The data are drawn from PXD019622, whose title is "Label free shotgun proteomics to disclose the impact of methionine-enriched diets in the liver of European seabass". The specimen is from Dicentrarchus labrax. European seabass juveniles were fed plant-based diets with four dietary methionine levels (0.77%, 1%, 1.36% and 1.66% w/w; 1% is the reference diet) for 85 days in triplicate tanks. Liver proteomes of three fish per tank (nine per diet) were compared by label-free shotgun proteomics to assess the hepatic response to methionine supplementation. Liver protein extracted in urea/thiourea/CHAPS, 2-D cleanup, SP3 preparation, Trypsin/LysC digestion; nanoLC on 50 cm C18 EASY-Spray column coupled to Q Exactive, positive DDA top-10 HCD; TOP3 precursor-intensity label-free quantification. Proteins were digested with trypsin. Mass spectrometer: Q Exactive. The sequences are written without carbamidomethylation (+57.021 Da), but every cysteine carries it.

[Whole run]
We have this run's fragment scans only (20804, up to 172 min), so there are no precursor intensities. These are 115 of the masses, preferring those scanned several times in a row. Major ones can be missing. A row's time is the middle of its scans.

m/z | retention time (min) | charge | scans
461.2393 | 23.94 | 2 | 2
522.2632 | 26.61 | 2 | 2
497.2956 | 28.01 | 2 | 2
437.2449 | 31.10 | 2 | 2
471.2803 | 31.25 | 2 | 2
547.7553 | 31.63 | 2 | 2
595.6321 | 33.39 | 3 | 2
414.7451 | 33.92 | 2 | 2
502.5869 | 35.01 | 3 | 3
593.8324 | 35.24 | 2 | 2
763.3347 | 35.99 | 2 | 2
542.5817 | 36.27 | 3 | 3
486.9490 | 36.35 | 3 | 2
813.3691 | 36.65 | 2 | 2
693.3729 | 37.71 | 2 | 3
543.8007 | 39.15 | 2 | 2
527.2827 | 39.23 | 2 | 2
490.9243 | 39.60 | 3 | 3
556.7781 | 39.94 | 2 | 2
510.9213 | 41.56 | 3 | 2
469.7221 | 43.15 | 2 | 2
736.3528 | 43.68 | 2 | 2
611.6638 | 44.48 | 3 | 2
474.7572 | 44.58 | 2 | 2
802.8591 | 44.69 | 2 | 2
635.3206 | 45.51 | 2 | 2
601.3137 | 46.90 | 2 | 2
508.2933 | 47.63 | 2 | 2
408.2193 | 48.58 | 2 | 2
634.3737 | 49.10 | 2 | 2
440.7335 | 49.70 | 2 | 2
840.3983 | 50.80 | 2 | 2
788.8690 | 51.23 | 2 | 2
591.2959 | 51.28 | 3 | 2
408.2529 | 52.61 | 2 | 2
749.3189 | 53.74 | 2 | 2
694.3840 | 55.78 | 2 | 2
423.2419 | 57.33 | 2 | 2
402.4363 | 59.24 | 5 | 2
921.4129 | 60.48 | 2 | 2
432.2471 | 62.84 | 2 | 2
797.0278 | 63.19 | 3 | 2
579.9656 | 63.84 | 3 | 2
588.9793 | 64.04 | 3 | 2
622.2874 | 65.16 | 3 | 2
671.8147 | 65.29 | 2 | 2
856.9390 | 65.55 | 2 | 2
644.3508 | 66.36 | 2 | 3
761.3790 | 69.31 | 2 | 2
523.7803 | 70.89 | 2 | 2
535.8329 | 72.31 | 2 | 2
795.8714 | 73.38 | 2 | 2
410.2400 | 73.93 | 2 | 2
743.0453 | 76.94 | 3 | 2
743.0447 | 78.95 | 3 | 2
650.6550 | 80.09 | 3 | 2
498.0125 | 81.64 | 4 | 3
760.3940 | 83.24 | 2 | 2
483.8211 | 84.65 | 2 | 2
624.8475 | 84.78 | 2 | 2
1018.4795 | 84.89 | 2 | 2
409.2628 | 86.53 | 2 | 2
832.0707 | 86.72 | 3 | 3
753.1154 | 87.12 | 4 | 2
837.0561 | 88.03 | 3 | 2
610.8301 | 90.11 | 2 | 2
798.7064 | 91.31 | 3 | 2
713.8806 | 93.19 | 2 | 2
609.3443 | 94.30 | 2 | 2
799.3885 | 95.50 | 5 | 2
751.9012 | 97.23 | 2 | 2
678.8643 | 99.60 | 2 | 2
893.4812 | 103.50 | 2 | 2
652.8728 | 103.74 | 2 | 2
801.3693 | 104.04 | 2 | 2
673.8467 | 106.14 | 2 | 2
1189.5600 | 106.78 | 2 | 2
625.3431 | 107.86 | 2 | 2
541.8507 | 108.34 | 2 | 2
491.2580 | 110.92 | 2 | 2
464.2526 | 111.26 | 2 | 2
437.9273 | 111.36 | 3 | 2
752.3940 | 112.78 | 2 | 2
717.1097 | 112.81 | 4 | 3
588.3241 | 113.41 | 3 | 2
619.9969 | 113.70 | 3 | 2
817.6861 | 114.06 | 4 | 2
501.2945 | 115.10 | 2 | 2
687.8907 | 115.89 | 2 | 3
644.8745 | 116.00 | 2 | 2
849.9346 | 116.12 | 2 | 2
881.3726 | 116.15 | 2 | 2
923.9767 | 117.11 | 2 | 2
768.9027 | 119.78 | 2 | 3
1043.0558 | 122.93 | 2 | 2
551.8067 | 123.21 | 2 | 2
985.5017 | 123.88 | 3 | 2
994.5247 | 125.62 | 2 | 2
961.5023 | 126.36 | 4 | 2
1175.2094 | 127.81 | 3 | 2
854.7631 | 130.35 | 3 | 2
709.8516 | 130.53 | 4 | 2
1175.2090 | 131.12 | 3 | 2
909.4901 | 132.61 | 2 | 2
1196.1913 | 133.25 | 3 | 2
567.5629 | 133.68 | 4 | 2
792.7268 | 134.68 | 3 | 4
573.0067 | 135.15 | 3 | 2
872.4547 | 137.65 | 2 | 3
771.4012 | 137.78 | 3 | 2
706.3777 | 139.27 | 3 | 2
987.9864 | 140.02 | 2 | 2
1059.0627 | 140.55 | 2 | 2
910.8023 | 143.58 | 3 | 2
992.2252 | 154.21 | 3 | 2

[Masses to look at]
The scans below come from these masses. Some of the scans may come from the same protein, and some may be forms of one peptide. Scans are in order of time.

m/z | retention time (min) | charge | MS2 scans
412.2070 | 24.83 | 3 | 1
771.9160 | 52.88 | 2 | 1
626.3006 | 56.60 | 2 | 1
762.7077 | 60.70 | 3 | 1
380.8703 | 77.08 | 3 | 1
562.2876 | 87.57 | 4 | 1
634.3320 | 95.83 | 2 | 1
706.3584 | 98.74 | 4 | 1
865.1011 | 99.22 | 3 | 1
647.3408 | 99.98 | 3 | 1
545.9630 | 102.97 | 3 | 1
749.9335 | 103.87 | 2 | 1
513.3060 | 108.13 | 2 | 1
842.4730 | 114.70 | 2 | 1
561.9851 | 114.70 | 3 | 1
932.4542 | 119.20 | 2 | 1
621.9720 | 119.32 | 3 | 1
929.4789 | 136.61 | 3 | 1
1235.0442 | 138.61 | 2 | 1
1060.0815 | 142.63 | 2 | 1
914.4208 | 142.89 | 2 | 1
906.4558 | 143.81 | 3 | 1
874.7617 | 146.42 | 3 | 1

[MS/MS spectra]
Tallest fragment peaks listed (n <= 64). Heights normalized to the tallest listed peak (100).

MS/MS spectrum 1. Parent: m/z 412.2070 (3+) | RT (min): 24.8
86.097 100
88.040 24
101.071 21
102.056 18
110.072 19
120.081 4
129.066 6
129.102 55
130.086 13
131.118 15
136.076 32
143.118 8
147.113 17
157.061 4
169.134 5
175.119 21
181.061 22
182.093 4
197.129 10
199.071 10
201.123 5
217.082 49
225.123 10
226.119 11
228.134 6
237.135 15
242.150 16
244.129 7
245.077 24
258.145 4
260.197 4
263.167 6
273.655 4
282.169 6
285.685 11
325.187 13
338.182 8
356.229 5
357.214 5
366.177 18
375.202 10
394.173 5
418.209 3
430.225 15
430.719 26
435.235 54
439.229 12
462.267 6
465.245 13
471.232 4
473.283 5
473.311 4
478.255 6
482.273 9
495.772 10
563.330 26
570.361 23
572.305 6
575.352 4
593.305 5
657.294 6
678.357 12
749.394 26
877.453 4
Labelled peaks:
175.119: y1 +R
338.182: y2 +Y
435.235: y3 +P
563.330: y4 +K
282.169: y4^2+
678.357: y5 +D
749.394: y6 +A
375.202: y6^2+
877.453: y7 +Q
439.229: y7^2+
495.772: y8^2+ +L
245.077: b2 +DE
418.209: y3-NH3
273.655: y4-NH3^2+
430.225: y7-H2O^2+
430.719: y7-NH3^2+
88.040: a1
217.082: a2
242.150: int. LQ
244.129: int. DK
86.097: imm L/I
101.071: imm Q
102.056: imm E
136.076: imm Y
Proposed peptide: DELQADKPYR - high, 99%
From: 4-aminobutyrate aminotransferase, mitochondrial (abat, A0A8C4DR52)

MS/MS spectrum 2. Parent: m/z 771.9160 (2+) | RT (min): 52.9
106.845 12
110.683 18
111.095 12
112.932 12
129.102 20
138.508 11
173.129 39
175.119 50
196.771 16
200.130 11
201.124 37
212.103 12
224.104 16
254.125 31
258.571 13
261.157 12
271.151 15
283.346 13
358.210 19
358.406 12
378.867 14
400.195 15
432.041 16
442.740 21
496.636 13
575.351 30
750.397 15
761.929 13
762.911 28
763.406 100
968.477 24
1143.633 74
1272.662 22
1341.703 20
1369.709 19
Labelled peaks:
175.119: y1 +R
575.351: y5
1143.633: y10
1272.662: y11 +E
271.151: b2 +NR
400.195: b3 +E
968.477: b8
358.210: y3-NH3
254.125: b2-NH3
762.911: prec-H2O^2+
763.406: prec-NH3^2+
173.129: int. SL-CO
201.124: int. SL
Proposed peptide: NREPTQLESLSIR - fairly high, 90%
From: Small nuclear ribonucleoprotein Sm D1 (A0A8P4KRT8)

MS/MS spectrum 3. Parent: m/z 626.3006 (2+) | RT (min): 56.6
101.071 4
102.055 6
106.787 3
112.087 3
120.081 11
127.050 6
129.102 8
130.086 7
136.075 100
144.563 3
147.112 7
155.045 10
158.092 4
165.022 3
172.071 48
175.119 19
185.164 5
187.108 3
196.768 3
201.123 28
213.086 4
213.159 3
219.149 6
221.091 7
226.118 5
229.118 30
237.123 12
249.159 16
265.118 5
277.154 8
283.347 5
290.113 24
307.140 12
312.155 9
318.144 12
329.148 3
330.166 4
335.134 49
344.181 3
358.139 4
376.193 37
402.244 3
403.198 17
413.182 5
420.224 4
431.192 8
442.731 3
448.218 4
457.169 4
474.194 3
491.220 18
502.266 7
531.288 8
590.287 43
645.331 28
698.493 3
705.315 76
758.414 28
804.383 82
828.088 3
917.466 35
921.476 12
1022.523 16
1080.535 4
Labelled peaks:
175.119: y1 +R
376.193: y3 +SN
491.220: y4 +D
590.287: y5 +V
705.315: y6 +D
804.383: y7 +V
917.466: y8 +L
1080.535: y9 +Y
172.071: b2 +GN
335.134: b3 +Y
448.218: b4 +L
158.092: y1-NH3
474.194: y4-NH3
155.045: b2-NH3
431.192: b4-NH3
307.140: a3
420.224: a4
185.164: int. LV-CO
213.159: int. LV
249.159: int. YL-CO
277.154: int. YL
112.087: imm R-NH3
136.075: imm Y
Proposed peptide: GNYLVDVDSNR - high, 99%
From: 4-aminobutyrate aminotransferase, mitochondrial (abat, A0A8C4DR52)

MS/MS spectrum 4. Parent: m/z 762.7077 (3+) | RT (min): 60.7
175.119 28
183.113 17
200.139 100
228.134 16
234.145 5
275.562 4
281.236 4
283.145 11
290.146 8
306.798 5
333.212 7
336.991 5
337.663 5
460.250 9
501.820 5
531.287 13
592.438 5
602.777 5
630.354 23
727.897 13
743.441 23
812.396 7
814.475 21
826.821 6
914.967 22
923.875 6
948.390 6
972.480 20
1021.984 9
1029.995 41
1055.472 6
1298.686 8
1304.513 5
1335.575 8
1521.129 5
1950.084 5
Labelled peaks:
175.119: y1 +R
290.146: y2 +D
460.250: y4 +GI
531.287: y5 +A
630.354: y6 +V
743.441: y7 +L
814.475: y8 +A
1298.686: y12
727.897: y13^2+ +R
914.967: y17^2+
972.480: y18^2+ +D
1029.995: y19^2+ +D
228.134: b2 +NI
1335.575: b12
200.139: a2
Proposed peptide: NIDDGTTDRPYSHALVAGIDR - high, 99%
From: 60S ribosomal protein L27 (rpl27, A0A8C4I127)

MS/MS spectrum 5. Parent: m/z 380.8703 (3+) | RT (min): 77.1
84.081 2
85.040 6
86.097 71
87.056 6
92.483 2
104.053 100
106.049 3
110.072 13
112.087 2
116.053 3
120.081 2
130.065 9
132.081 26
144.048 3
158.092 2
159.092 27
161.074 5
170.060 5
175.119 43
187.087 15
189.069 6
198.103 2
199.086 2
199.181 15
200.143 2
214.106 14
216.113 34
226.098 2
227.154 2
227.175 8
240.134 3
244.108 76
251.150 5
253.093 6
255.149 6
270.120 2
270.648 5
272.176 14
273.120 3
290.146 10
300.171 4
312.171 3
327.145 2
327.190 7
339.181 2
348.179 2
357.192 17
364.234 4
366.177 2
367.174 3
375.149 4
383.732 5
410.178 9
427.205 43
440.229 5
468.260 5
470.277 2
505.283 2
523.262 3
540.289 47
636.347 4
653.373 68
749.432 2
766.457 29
Labelled peaks:
175.119: y1 +R
290.146: y2 +D
427.205: y3 +H
214.106: y3^2+
540.289: y4 +I
270.648: y4^2+
653.373: y5 +L
327.190: y5^2+
766.457: y6 +I
383.732: y6^2+
505.283: y8^2+ +GW
189.069: b2 +MG
375.149: b3 +W
158.092: y1-NH3
273.120: y2-NH3
410.178: y3-NH3
523.262: y4-NH3
636.347: y5-NH3
749.432: y6-NH3
468.260: y7-NH3^2+
161.074: a2
199.181: int. IL-CO
216.113: int. GW-CO
227.175: int. IL
244.108: int. GW
251.150: int. IH
253.093: int. HD
272.176: int. WI-CO
300.171: int. WI
357.192: int. GWI
364.234: int. LIH
366.177: int. IHD
470.277: int. GWIL
86.097: imm L/I
104.053: imm M
110.072: imm H
112.087: imm R-NH3
159.092: imm W
Proposed peptide: MGWILIHDR - high, 99%
From: Tyrosine aminotransferase (tat, A0A8P4G758)

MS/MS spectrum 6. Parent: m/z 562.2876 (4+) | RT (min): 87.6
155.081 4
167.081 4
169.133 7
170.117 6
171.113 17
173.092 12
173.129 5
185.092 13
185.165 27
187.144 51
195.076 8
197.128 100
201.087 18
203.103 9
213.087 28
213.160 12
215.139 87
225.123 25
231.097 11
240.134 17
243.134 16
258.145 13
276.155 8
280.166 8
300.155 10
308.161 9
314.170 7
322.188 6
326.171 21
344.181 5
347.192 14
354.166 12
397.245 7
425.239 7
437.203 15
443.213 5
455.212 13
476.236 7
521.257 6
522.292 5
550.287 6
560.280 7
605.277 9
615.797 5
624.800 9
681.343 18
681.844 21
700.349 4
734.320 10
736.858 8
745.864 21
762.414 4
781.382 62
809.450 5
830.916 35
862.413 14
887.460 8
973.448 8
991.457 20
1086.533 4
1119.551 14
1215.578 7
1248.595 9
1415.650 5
Labelled peaks:
276.155: y2 +EK
347.192: y3 +A
476.236: y4 +E
605.277: y5 +E
734.320: y6 +E
862.413: y7 +K
991.457: y8 +E
1119.551: y9 +K
560.280: y9^2+
1248.595: y10 +E
624.800: y10^2+
681.343: y11^2+ +I
745.864: y12^2+ +E
781.382: y13^2+ +A
521.257: y13^3+
830.916: y14^2+ +V
887.460: y15^2+ +L
243.134: b2 +EI
258.145: y2-H2O
973.448: y8-H2O
615.797: y10-H2O^2+
736.858: y12-H2O^2+
225.123: b2-H2O
354.166: b3-H2O
455.212: b4-H2O
215.139: a2
344.181: a3
171.113: int. VA
173.092: int. AE-CO
185.165: int. LV-CO
201.087: int. AE
203.103: int. ET-CO
213.087: int. ET-H2O
213.160: int. LV
231.097: int. ET
300.155: int. VAE
314.170: int. AEI
443.213: int. AEIE
681.844: y11^2+ iso1
Proposed peptide: EIETLVAEIEKEKEEEAEK - high, 99%
From: Proteasome subunit alpha type (psma8, A0A8P4KKV2)

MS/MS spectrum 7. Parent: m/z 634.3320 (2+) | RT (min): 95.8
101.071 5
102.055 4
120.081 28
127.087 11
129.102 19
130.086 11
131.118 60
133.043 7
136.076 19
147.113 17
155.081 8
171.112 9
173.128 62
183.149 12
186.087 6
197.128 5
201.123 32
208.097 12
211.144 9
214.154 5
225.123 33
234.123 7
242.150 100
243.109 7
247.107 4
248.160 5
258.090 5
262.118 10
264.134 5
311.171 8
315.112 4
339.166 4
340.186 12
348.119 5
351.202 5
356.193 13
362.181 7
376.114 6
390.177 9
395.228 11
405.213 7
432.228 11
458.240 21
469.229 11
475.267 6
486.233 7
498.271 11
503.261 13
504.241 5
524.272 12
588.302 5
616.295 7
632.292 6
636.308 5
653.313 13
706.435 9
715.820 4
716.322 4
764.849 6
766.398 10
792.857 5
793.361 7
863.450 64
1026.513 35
Labelled peaks:
147.113: y1 +K
248.160: y2 +T
395.228: y3 +F
524.272: y4 +E
653.313: y5 +E
766.398: y6 +L
863.450: y7 +P
432.228: y7^2+
1026.513: y8 +Y
242.150: b2 +LQ
405.213: b3 +Y
129.102: y1-H2O
130.086: y1-NH3
225.123: b2-NH3
214.154: a2
183.149: int. PL-CO
211.144: int. PL
340.186: int. PLE
469.229: int. PLEE
616.295: int. PLEEF
101.071: imm Q
102.055: imm E
120.081: imm F
136.076: imm Y
Proposed peptide: LQYPLEEFTK - high, 99%
From: 4-aminobutyrate aminotransferase, mitochondrial (abat, A0A8C4DR52)

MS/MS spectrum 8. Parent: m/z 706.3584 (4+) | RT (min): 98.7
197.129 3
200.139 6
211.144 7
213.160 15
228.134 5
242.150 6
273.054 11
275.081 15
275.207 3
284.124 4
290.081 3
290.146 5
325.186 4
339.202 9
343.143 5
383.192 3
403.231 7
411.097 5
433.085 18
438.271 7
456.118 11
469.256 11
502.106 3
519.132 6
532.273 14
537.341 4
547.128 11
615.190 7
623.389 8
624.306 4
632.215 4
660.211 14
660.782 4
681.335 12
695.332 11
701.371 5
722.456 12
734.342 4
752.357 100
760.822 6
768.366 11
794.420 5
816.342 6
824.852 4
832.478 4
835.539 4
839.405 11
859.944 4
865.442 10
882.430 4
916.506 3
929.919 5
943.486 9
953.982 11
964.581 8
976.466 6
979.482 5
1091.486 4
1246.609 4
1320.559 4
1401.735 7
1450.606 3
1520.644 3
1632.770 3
Labelled peaks:
469.256: y3 +FFR
681.335: y5 +PD
768.366: y6 +S
839.405: y7 +A
976.466: y8 +H
1091.486: y9 +N[Deamidated]
1320.559: y12 +GGD
660.782: y12^2+
1520.644: y14 +AE
760.822: y14^2+
824.852: y15^2+ +Q
929.919: y17^2+ +PI
623.389: b7
722.456: b8 +V
835.539: b9 +I
964.581: b10 +E
816.342: y15-NH3^2+
228.134: int. VAG
242.150: int. AGI
325.186: int. PVAG
339.202: int. PIQ
438.271: int. PVAGI
537.341: int. PVAGIV
Proposed peptide: GKPVAGIVIEPIQAEGGDN[Deamidated]HASPDFFR - high, 98%
From: 4-aminobutyrate aminotransferase, mitochondrial (abat, A0A8C4DR52)

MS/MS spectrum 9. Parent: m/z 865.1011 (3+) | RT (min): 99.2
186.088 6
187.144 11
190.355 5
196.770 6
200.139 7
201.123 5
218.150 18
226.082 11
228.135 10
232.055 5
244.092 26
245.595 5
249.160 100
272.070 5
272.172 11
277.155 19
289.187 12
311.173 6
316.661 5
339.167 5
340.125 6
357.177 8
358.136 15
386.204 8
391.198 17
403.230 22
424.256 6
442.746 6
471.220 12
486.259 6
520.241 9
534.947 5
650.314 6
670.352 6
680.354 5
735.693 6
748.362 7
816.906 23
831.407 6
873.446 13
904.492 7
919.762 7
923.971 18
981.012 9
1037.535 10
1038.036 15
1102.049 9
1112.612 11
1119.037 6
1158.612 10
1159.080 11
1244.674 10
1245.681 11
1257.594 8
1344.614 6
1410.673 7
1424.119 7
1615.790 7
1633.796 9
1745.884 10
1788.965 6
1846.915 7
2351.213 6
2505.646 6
Labelled peaks:
218.150: y2 +AK
289.187: y3 +A
403.230: y4 +N
1244.674: y11
680.354: y12^2+ +D
816.906: y15^2+ +GTD
1745.884: y16 +I
873.446: y16^2+
923.971: y17^2+ +T
1037.535: y19^2+ +NL
1102.049: y20^2+ +E
1159.080: y21^2+ +N
277.155: b2 +YI
391.198: b3 +N
520.241: b4 +E
200.139: y2-H2O
201.123: y2-NH3
386.204: y4-NH3
249.160: a2
186.088: int. NA
226.082: int. NE-H2O
228.135: int. IN
244.092: int. NE
339.167: int. INE-H2O
340.125: int. NEN-H2O
357.177: int. INE
358.136: int. NEN
471.220: int. INEN
1038.036: y19^2+ iso1
1245.681: y11 iso1
Proposed peptide: YINENLTIGTDDLGRECLINAAK - high, 99%
From: T-complex protein 1 subunit alpha (tcp1, A0A8P4G7X0)

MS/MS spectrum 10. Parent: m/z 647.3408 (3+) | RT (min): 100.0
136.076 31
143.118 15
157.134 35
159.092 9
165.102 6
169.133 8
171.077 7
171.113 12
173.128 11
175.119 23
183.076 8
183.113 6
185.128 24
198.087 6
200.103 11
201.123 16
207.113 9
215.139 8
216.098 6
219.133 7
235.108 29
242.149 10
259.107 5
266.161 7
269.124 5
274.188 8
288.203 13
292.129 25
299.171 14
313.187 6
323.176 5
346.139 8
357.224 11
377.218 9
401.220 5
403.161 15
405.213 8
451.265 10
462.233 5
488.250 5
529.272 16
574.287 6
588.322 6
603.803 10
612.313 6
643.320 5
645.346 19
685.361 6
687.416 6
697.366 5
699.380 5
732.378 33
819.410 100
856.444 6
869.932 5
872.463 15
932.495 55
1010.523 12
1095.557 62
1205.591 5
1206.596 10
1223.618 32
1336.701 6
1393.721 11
Labelled peaks:
175.119: y1 +R
288.203: y2 +L
451.265: y3 +Y
588.322: y4 +H
645.346: y5 +G
323.176: y5^2+
732.378: y6 +S
819.410: y7 +S
932.495: y8 +L
1095.557: y9 +Y
1223.618: y10 +Q
612.313: y10^2+
1336.701: y11 +L
1393.721: y12 +G
697.366: y12^2+
185.128: b2 +IA
313.187: b3 +Q
1206.596: y10-NH3
603.803: y10-NH3^2+
869.932: y15-NH3^2+
529.272: b5-H2O
699.380: b7-H2O
157.134: a2
143.118: int. GL-CO
171.113: int. GL
173.128: int. LS-CO
183.113: int. LS-H2O
198.087: int. QS-H2O
200.103: int. AQ
201.123: int. LS
207.113: int. SF-CO
216.098: int. QS
235.108: int. SF
242.149: int. LQ
292.129: int. QY
299.171: int. GLQ
405.213: int. LQY
462.233: int. GLQY
136.076: imm Y
Proposed peptide: IAQSFGLQYLSSGHYLR - high, 99%
From: GTP:AMP phosphotransferase AK3, mitochondrial (AK3, A0A8C4IMU6)

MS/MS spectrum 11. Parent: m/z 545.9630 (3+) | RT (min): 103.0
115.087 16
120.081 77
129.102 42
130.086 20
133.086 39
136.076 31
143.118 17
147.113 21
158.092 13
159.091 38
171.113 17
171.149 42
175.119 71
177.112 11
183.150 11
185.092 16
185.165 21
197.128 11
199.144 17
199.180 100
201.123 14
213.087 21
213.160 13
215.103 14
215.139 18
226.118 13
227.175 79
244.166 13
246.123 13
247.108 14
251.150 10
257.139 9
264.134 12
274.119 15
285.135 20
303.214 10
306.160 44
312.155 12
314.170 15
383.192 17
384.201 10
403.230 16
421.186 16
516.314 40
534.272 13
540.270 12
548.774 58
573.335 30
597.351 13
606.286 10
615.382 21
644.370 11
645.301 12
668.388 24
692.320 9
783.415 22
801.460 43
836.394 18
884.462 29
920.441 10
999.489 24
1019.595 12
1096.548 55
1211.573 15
Labelled peaks:
175.119: y1 +R
303.214: y2 +K
597.351: y4 +FF
668.388: y5 +A
783.415: y6 +D
884.462: y7 +T
999.489: y8 +D
1096.548: y9 +P
548.774: y9^2+
1211.573: y10 +D
606.286: y10^2+
227.175: b2 +LL
158.092: y1-NH3
199.180: a2
171.149: int. VV-CO
185.092: int. DP-CO
185.165: int. LV-CO
199.144: int. VV
213.087: int. DP
213.160: int. LV
215.103: int. VD
312.155: int. VDP
314.170: int. VVD
120.081: imm F
Proposed peptide: LLVVDPDTDAFFKR - high, 99%
From: Na(+)/H(+) exchange regulatory cofactor NHE-RF1 (nherf1b, A0A8P4GE43)

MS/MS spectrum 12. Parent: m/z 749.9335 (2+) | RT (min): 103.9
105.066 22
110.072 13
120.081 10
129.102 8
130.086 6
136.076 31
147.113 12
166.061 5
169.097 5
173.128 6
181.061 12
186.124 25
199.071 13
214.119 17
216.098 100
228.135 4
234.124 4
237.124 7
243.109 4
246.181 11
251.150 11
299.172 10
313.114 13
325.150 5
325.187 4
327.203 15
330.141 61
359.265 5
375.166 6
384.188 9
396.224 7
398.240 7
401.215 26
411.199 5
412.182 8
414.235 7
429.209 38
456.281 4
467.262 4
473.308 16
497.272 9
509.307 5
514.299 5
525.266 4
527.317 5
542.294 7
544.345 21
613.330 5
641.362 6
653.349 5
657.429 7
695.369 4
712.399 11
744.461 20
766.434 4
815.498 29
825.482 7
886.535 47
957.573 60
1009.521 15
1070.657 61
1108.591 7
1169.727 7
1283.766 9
Labelled peaks:
147.113: y1 +K
246.181: y2 +V
359.265: y3 +I
473.308: y4 +N
544.345: y5 +A
657.429: y6 +I
744.461: y7 +S
815.498: y8 +A
886.535: y9 +A
957.573: y10 +A
1070.657: y11 +L
1169.727: y12 +V
1283.766: y13 +N
216.098: b2 +SQ
330.141: b3 +N
429.209: b4 +V
542.294: b5 +L
613.330: b6 +A
129.102: y1-H2O
130.086: y1-NH3
456.281: y4-NH3
527.317: y5-NH3
199.071: b2-NH3
313.114: b3-NH3
411.199: b4-H2O
412.182: b4-NH3
525.266: b5-NH3
401.215: a4
514.299: a5
186.124: int. NV-CO
214.119: int. NV
228.135: int. NI
243.109: int. QN
299.172: int. IAN
327.203: int. NVL
398.240: int. NVLA
Proposed peptide: SQNVLAAASIANIVK - high, 99%
From: T-complex protein 1 subunit alpha (tcp1, A0A8P4G7X0)

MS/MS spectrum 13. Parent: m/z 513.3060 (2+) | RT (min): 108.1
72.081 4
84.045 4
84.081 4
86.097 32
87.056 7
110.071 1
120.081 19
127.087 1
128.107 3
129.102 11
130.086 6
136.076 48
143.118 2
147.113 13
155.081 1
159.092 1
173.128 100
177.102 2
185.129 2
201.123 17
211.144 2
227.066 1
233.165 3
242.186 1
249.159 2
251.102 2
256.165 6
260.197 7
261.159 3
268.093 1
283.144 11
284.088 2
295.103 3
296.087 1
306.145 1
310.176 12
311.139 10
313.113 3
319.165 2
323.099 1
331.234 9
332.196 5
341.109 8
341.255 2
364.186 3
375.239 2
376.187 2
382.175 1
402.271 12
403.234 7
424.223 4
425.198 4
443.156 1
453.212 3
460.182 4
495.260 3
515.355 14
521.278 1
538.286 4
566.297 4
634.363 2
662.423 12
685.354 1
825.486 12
Labelled peaks:
147.113: y1 +K
260.197: y2 +L
331.234: y3 +A
402.271: y4 +A
515.355: y5 +I
662.423: y6 +F
825.486: y7 +Y
201.123: b2 +SL
364.186: b3 +Y
129.102: y1-H2O
130.086: y1-NH3
242.186: y2-H2O
173.128: a2
185.129: int. IA
233.165: int. FI-CO
256.165: int. IAA
261.159: int. FI
283.144: int. YF-CO
311.139: int. YF
332.196: int. FIA
403.234: int. FIAA
424.223: int. LYF
495.260: int. YFIA
84.081: imm K-NH3
86.097: imm L/I
120.081: imm F
136.076: imm Y
Proposed peptide: SLYFIAALK - high, 99%
From: Epidermal retinal dehydrogenase 2 (LOC127370060, A0A8P4K722)

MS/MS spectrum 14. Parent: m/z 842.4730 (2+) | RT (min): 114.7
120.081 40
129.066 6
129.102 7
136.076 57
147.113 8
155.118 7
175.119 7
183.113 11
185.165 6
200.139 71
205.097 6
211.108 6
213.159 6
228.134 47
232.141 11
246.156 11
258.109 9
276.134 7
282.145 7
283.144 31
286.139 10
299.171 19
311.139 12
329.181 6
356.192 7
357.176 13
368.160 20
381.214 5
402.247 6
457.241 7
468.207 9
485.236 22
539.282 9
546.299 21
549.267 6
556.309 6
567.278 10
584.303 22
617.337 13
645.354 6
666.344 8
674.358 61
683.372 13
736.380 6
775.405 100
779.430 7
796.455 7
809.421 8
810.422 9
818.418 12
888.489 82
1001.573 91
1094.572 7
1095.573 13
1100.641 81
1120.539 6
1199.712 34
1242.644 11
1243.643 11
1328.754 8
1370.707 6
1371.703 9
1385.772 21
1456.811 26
Labelled peaks:
175.119: y1 +R
232.141: y2 +G
402.247: y4 +GI
546.299: y6 +GS
617.337: y7 +A
674.358: y8 +G
775.405: y9 +T
888.489: y10 +I
1001.573: y11 +L
1100.641: y12 +V
1199.712: y13 +V
1328.754: y14 +E
1385.772: y15 +G
1456.811: y16 +A
228.134: b2 +NI
299.171: b3 +A
356.192: b4 +G
485.236: b5 +E
584.303: b6 +V
683.372: b7 +V
796.455: b8 +L
211.108: b2-NH3
282.145: b3-NH3
468.207: b5-NH3
567.278: b6-NH3
666.344: b7-NH3
779.430: b8-NH3
200.139: a2
457.241: a5
556.309: a6
129.066: int. AG
185.165: int. VL-CO
213.159: int. VL
258.109: int. AGE
286.139: int. GEV
357.176: int. AGEV
Proposed peptide: NIAGEVVLITGAGSGIGR - high, 99%
From: Epidermal retinal dehydrogenase 2 (LOC127370060, A0A8P4K722)

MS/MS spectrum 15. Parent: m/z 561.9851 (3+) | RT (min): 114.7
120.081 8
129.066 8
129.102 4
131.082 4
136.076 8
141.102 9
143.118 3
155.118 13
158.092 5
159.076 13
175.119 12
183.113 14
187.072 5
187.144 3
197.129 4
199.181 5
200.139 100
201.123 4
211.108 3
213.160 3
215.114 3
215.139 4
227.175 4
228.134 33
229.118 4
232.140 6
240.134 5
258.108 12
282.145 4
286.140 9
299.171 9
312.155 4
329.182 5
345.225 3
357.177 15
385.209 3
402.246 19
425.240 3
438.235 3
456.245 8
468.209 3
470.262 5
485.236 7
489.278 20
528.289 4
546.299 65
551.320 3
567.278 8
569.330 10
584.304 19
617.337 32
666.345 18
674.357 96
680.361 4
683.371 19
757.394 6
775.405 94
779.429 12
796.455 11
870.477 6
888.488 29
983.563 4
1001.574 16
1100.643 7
The same neutral mass as scan 14, in a different charge state and at about the same time. The peaks in common include scan 14's y4, y6, y7, y8, y9, y10, y11 and y12.
Labelled peaks:
175.119: y1 +R
232.140: y2 +G
345.225: y3 +I
402.246: y4 +G
489.278: y5 +S
546.299: y6 +G
617.337: y7 +A
674.357: y8 +G
775.405: y9 +T
888.488: y10 +I
1001.574: y11 +L
1100.643: y12 +V
228.134: b2 +NI
299.171: b3 +A
485.236: b5 +GE
584.304: b6 +V
683.371: b7 +V
796.455: b8 +L
158.092: y1-NH3
215.114: y2-NH3
528.289: y6-H2O
757.394: y9-H2O
870.477: y10-H2O
983.563: y11-H2O
211.108: b2-NH3
282.145: b3-NH3
468.209: b5-NH3
567.278: b6-NH3
666.345: b7-NH3
779.429: b8-NH3
200.139: a2
129.066: int. AG
131.082: int. TG-CO
159.076: int. TG
187.072: int. GE
187.144: int. IT-CO
197.129: int. IT-H2O
199.181: int. LI-CO
201.123: int. EV-CO
213.160: int. VL
215.139: int. IT
227.175: int. LI
229.118: int. EV
258.108: int. AGE
286.140: int. GEV
357.177: int. AGEV
385.209: int. GEVV
Proposed peptide: NIAGEVVLITGAGSGIGR - high, 99%
From: Epidermal retinal dehydrogenase 2 (LOC127370060, A0A8P4K722)

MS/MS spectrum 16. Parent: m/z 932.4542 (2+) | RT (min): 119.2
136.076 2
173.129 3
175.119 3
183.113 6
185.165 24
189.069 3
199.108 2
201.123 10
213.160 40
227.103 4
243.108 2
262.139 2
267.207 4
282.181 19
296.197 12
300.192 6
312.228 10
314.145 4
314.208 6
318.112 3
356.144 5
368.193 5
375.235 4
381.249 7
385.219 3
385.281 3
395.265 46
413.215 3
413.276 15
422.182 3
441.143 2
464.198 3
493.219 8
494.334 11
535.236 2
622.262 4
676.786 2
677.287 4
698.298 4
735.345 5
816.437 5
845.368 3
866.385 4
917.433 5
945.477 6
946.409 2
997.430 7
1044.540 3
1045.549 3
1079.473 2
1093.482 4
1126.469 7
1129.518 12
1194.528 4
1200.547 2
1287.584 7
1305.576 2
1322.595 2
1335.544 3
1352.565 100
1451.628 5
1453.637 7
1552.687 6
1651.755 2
Labelled peaks:
175.119: y1 +R
422.182: y3 +CS
493.219: y4 +A
622.262: y5 +E
735.345: y6 +L
866.385: y7 +M
997.430: y8 +M
1126.469: y9 +E
1352.565: y11 +PE
676.786: y11^2+
1451.628: y12 +V
1552.687: y13 +T
1651.755: y14 +V
213.160: b2 +IV
312.228: b3 +V
413.276: b4 +T
1335.544: y11-NH3
395.265: b4-H2O
494.334: b5-H2O
185.165: a2
385.281: a4
173.129: int. VT-CO
183.113: int. VT-H2O
199.108: int. PE-CO
201.123: int. VT
227.103: int. PE
282.181: int. VVT-H2O
300.192: int. VVT
356.144: int. PEE
Proposed peptide: IVVTVPEEMMLEACSR - high, 99%
From: Tyrosine aminotransferase (tat, A0A8P4G758)
Looks chimeric with: AGANVMQTFTFYASDDK (2+), giving y2 262.139, b4 314.145, b5 413.215, y4 464.198, y5 535.236, y6 698.298, y7 845.368, y8 946.409, y9 1093.482, y10 1194.528, y11 1322.595, y12 1453.637

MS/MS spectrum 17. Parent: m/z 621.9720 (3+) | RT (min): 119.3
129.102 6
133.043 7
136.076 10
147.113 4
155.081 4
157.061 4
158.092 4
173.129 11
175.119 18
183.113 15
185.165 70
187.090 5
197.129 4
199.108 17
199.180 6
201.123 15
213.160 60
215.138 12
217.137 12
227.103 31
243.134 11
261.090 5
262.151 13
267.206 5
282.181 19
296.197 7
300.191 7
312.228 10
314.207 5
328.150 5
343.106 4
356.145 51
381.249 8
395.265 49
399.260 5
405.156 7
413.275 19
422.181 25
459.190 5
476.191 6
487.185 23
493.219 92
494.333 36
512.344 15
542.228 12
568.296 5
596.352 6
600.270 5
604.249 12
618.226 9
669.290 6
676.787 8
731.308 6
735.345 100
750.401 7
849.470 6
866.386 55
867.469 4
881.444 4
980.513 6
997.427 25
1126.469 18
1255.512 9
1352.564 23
Same neutral mass as scan 16, at another charge and at about the same time. The peaks in common include that scan's y3, y4, y6, y7, y8, y9, y11 and y11^2+.
Labelled peaks:
175.119: y1 +R
262.151: y2 +S
422.181: y3 +C
493.219: y4 +A
735.345: y6 +LE
866.386: y7 +M
997.427: y8 +M
1126.469: y9 +E
1255.512: y10 +E
1352.564: y11 +P
676.787: y11^2+
213.160: b2 +IV
312.228: b3 +V
413.275: b4 +T
512.344: b5 +V
158.092: y1-NH3
405.156: y3-NH3
476.191: y4-NH3
604.249: y5-H2O
395.265: b4-H2O
494.333: b5-H2O
849.470: b8-H2O
980.513: b9-H2O
185.165: a2
173.129: int. VT-CO
183.113: int. VT-H2O
197.129: int. VP
199.108: int. PE-CO
201.123: int. VT
215.138: int. LE-CO
227.103: int. PE
243.134: int. LE
261.090: int. EM
282.181: int. VVT-H2O
300.191: int. VVT
356.145: int. PEE
399.260: int. VVTV
487.185: int. PEEM
618.226: int. PEEMM
731.308: int. PEEMML
133.043: imm C(cam)
Proposed peptide: IVVTVPEEMMLEACSR - high, 99%
From: Tyrosine aminotransferase (tat, A0A8P4G758)

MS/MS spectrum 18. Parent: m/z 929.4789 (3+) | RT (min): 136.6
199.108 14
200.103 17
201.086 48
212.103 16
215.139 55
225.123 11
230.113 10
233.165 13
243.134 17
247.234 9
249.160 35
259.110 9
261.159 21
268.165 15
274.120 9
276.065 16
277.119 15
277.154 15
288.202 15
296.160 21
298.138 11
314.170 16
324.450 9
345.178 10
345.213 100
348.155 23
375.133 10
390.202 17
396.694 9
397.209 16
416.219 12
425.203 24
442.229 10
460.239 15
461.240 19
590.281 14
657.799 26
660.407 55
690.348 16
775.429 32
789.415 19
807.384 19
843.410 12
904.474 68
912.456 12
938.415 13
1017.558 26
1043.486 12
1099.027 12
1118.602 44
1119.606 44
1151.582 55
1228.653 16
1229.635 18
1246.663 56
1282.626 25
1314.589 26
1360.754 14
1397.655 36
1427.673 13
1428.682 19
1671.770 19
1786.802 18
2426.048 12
Labelled peaks:
288.202: y2 +LR
660.407: y6
775.429: y7 +D
904.474: y8 +E
1017.558: y9 +I
1118.602: y10 +T
1246.663: y11 +Q
277.154: b2 +YL
912.456: b8
1314.589: b11 +CNQ
657.799: b11^2+
1427.673: b12 +L
1228.653: y11-H2O
1229.635: y11-NH3
249.160: a2
1119.606: y10 iso1
1428.682: b12 iso1
Proposed peptide: YLAALHENCNQLIQTIEDTGTILR - fairly high, 90%
From: Coiled-coil domain-containing protein 22 (A0A8C4HKE9)

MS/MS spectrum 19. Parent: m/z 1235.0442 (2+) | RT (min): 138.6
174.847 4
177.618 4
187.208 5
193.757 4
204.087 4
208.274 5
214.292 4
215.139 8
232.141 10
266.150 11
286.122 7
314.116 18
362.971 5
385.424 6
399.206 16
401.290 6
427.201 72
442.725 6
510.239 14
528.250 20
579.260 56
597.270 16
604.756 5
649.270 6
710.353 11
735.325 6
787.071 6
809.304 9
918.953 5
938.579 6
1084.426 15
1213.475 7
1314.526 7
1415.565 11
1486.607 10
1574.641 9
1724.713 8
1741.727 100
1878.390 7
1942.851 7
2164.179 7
Labelled peaks: none
Proposed peptide: unidentified

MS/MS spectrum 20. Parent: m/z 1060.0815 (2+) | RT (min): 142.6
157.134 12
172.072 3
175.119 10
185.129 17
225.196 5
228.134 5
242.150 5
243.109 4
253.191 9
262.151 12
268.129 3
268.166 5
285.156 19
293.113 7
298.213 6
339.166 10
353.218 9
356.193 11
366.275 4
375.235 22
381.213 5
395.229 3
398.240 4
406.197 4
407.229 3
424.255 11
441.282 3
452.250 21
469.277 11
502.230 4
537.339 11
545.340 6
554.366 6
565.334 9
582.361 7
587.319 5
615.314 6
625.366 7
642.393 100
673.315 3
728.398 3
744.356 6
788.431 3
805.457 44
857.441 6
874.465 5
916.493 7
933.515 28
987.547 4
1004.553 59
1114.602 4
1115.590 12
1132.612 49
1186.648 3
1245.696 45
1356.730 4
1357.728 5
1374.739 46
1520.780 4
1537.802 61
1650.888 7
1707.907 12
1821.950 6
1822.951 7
Labelled peaks:
175.119: y1 +R
262.151: y2 +S
375.235: y3 +L
545.340: y5 +GI
642.393: y6 +P
805.457: y7 +Y
933.515: y8 +Q
1004.553: y9 +A
1132.612: y10 +Q
1245.696: y11 +L
1374.739: y12 +E
1537.802: y13 +Y
1650.888: y14 +L
1707.907: y15 +G
1821.950: y16 +N
185.129: b2 +AL
298.213: b3 +L
469.277: b5 +NG
582.361: b6 +L
874.465: b8 +YE
987.547: b9 +L
1186.648: b11 +QA
625.366: y6-NH3
788.431: y7-NH3
916.493: y8-NH3
1114.602: y10-H2O
1356.730: y12-H2O
1520.780: y13-NH3
395.229: b4-NH3
452.250: b5-NH3
565.334: b6-NH3
728.398: b7-NH3
857.441: b8-NH3
157.134: a2
441.282: a5
554.366: a6
172.072: int. NG
228.134: int. LN
242.150: int. LQ
268.166: int. PGI
285.156: int. LNG
293.113: int. YE
398.240: int. LLNG
406.197: int. LYE
1357.728: y12-H2O iso1
1822.951: y16 iso1
Proposed peptide: ALLNGLYELQAQYPGILSR - high, 99%
From: 4-aminobutyrate aminotransferase, mitochondrial (abat, A0A8C4DR52)

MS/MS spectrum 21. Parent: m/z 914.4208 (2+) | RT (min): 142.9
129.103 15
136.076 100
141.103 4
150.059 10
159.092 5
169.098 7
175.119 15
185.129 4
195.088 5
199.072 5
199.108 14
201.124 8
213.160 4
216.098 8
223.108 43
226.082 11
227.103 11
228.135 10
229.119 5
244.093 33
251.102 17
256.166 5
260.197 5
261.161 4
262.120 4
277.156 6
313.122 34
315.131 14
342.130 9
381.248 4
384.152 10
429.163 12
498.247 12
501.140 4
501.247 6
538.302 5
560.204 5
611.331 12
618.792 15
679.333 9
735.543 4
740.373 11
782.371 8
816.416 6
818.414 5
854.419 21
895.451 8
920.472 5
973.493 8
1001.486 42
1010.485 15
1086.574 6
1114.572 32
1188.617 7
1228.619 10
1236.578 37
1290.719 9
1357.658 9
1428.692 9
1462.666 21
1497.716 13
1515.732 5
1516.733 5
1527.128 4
Labelled peaks: none
Proposed peptide: no reliable match

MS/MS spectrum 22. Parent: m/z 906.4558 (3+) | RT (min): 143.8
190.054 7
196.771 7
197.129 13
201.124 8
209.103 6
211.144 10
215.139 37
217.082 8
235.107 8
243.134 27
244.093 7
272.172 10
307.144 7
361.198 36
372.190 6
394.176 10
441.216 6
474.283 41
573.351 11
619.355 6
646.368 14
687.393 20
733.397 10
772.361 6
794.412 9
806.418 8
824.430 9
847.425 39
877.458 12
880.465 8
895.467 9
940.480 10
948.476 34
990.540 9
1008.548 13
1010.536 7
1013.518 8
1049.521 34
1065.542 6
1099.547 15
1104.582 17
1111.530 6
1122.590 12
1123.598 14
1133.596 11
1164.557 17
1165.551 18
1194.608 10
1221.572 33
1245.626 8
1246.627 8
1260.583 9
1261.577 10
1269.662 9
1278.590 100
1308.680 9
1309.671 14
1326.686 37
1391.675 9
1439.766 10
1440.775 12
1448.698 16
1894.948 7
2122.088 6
Labelled peaks:
361.198: y2 +WR
474.283: y3 +L
573.351: y4 +V
687.393: y5 +N
847.425: y6 +C
948.476: y7 +T
1049.521: y8 +T
1164.557: y9 +D
1221.572: y10 +G
1278.590: y11 +G
1391.675: y12 +I
1448.698: y13 +G
243.134: b2 +EL
824.430: b7
895.467: b8 +A
1008.548: b9 +L
1122.590: b10 +N
1269.662: b11 +F
1326.686: b12 +G
1439.766: b13 +I
1260.583: y11-H2O
372.190: b3-H2O
806.418: b7-H2O
877.458: b8-H2O
990.540: b9-H2O
1104.582: b10-H2O
1308.680: b12-H2O
1309.671: b12-NH3
215.139: a2
209.103: int. HA
211.144: int. PL
217.082: int. DT
235.107: int. FS
646.368: int. PLHALN
1123.598: b10 iso1
1165.551: y9 iso1
1261.577: y11-H2O iso1
1440.775: b13 iso1
Proposed peptide: ELFSPLHALNFGIGGDTTCNVLWR - high, 99%
From: Platelet-activating factor acetylhydrolase IB subunit alpha2 (pafah1b2, A0A8C4IKW2)

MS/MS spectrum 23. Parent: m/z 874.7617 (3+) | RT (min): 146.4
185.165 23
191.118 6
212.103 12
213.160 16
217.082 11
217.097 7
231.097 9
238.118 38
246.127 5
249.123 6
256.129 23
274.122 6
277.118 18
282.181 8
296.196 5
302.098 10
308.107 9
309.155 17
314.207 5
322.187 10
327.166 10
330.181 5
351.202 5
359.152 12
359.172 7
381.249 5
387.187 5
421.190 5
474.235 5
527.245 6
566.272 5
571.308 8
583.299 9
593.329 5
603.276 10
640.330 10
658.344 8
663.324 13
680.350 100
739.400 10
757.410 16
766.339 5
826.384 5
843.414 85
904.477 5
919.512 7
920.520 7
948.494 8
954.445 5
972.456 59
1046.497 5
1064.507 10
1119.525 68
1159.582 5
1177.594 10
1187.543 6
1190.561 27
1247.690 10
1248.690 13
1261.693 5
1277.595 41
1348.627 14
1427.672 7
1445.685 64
Labelled peaks:
322.187: y2 +FR
583.299: y4 +NF
680.350: y5 +P
843.414: y6 +Y
972.456: y7 +E
1119.525: y8 +F
1190.561: y9 +A
1277.595: y10 +S
1348.627: y11 +A
1445.685: y12 +P
213.160: b2 +LV
314.207: b3 +T
571.308: b5 +EQ
658.344: b6 +S
757.410: b7 +V
904.477: b8 +F
1064.507: b9 +C
1177.594: b10 +L
566.272: y4-NH3
663.324: y5-NH3
826.384: y6-NH3
954.445: y7-H2O
1427.672: y12-H2O
296.196: b3-H2O
640.330: b6-H2O
739.400: b7-H2O
1046.497: b9-H2O
1159.582: b10-H2O
185.165: a2
212.103: int. PN
231.097: int. TE
238.118: int. PAS-H2O
246.127: int. CL-CO
249.123: int. FE-CO
256.129: int. PAS
274.122: int. CL
277.118: int. FE
282.181: int. LPA
308.107: int. FC
327.166: int. PASA
359.172: int. PNF
421.190: int. FCL
474.235: int. PASAF
603.276: int. PASAFE
Proposed peptide: LVTEQSVFCLPASAFEYPNFFR - high, 99%
From: Tyrosine aminotransferase (tat, A0A8P4G758)

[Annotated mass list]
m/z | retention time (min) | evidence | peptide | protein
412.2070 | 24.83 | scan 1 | DELQADKPYR | abat
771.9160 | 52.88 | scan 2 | NREPTQLESLSIR | Small nuclear ribonucleoprotein Sm D1 (A0A8P4KRT8)
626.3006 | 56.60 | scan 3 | GNYLVDVDSNR | abat
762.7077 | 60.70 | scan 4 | NIDDGTTDRPYSHALVAGIDR | rpl27
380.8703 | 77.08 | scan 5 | MGWILIHDR | tat
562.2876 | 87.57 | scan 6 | EIETLVAEIEKEKEEEAEK | psma8
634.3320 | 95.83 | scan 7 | LQYPLEEFTK | abat
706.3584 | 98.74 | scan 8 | GKPVAGIVIEPIQAEGGDN[Deamidated]HASPDFFR | abat
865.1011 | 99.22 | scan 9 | YINENLTIGTDDLGRECLINAAK | tcp1
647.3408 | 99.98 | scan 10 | IAQSFGLQYLSSGHYLR | AK3
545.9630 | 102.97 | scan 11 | LLVVDPDTDAFFKR | nherf1b
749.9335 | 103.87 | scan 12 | SQNVLAAASIANIVK | tcp1
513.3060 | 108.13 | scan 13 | SLYFIAALK | Epidermal retinal dehydrogenase 2 (A0A8P4K722)
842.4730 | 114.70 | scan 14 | NIAGEVVLITGAGSGIGR | Epidermal retinal dehydrogenase 2 (A0A8P4K722)
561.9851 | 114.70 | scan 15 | NIAGEVVLITGAGSGIGR | Epidermal retinal dehydrogenase 2 (A0A8P4K722)
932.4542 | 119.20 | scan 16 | IVVTVPEEMMLEACSR | tat
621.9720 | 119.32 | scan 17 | IVVTVPEEMMLEACSR | tat
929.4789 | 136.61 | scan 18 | YLAALHENCNQLIQTIEDTGTILR | Coiled-coil domain-containing protein 22 (A0A8C4HKE9)
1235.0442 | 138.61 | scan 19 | unlabelled | -
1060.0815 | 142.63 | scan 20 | ALLNGLYELQAQYPGILSR | abat
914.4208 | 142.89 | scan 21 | unlabelled | -
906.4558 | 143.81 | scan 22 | ELFSPLHALNFGIGGDTTCNVLWR | pafah1b2
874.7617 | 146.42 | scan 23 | LVTEQSVFCLPASAFEYPNFFR | tat

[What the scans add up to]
- Scans 1, 3, 7, 8 and 20: 5 peptides of 4-aminobutyrate aminotransferase, mitochondrial (abat, A0A8C4DR52). These scans cover residues 82-92, 251-260, 284-310, 368-377 and 414-432 of its 500 residues.
- Scans 5, 16, 17 and 23: 3 peptides of Tyrosine aminotransferase (tat, A0A8P4G758). These scans cover residues 310-318 and 417-454 of its 475 residues.
- Scans 9 and 12: 2 peptides of T-complex protein 1 subunit alpha (tcp1, A0A8P4G7X0). These scans cover residues 22-36 and 134-156 of its 558 residues.
- Scans 13, 14 and 15: 2 peptides of Epidermal retinal dehydrogenase 2 (LOC127370060, A0A8P4K722). These scans cover residues 33-50 and 266-274 of its 306 residues.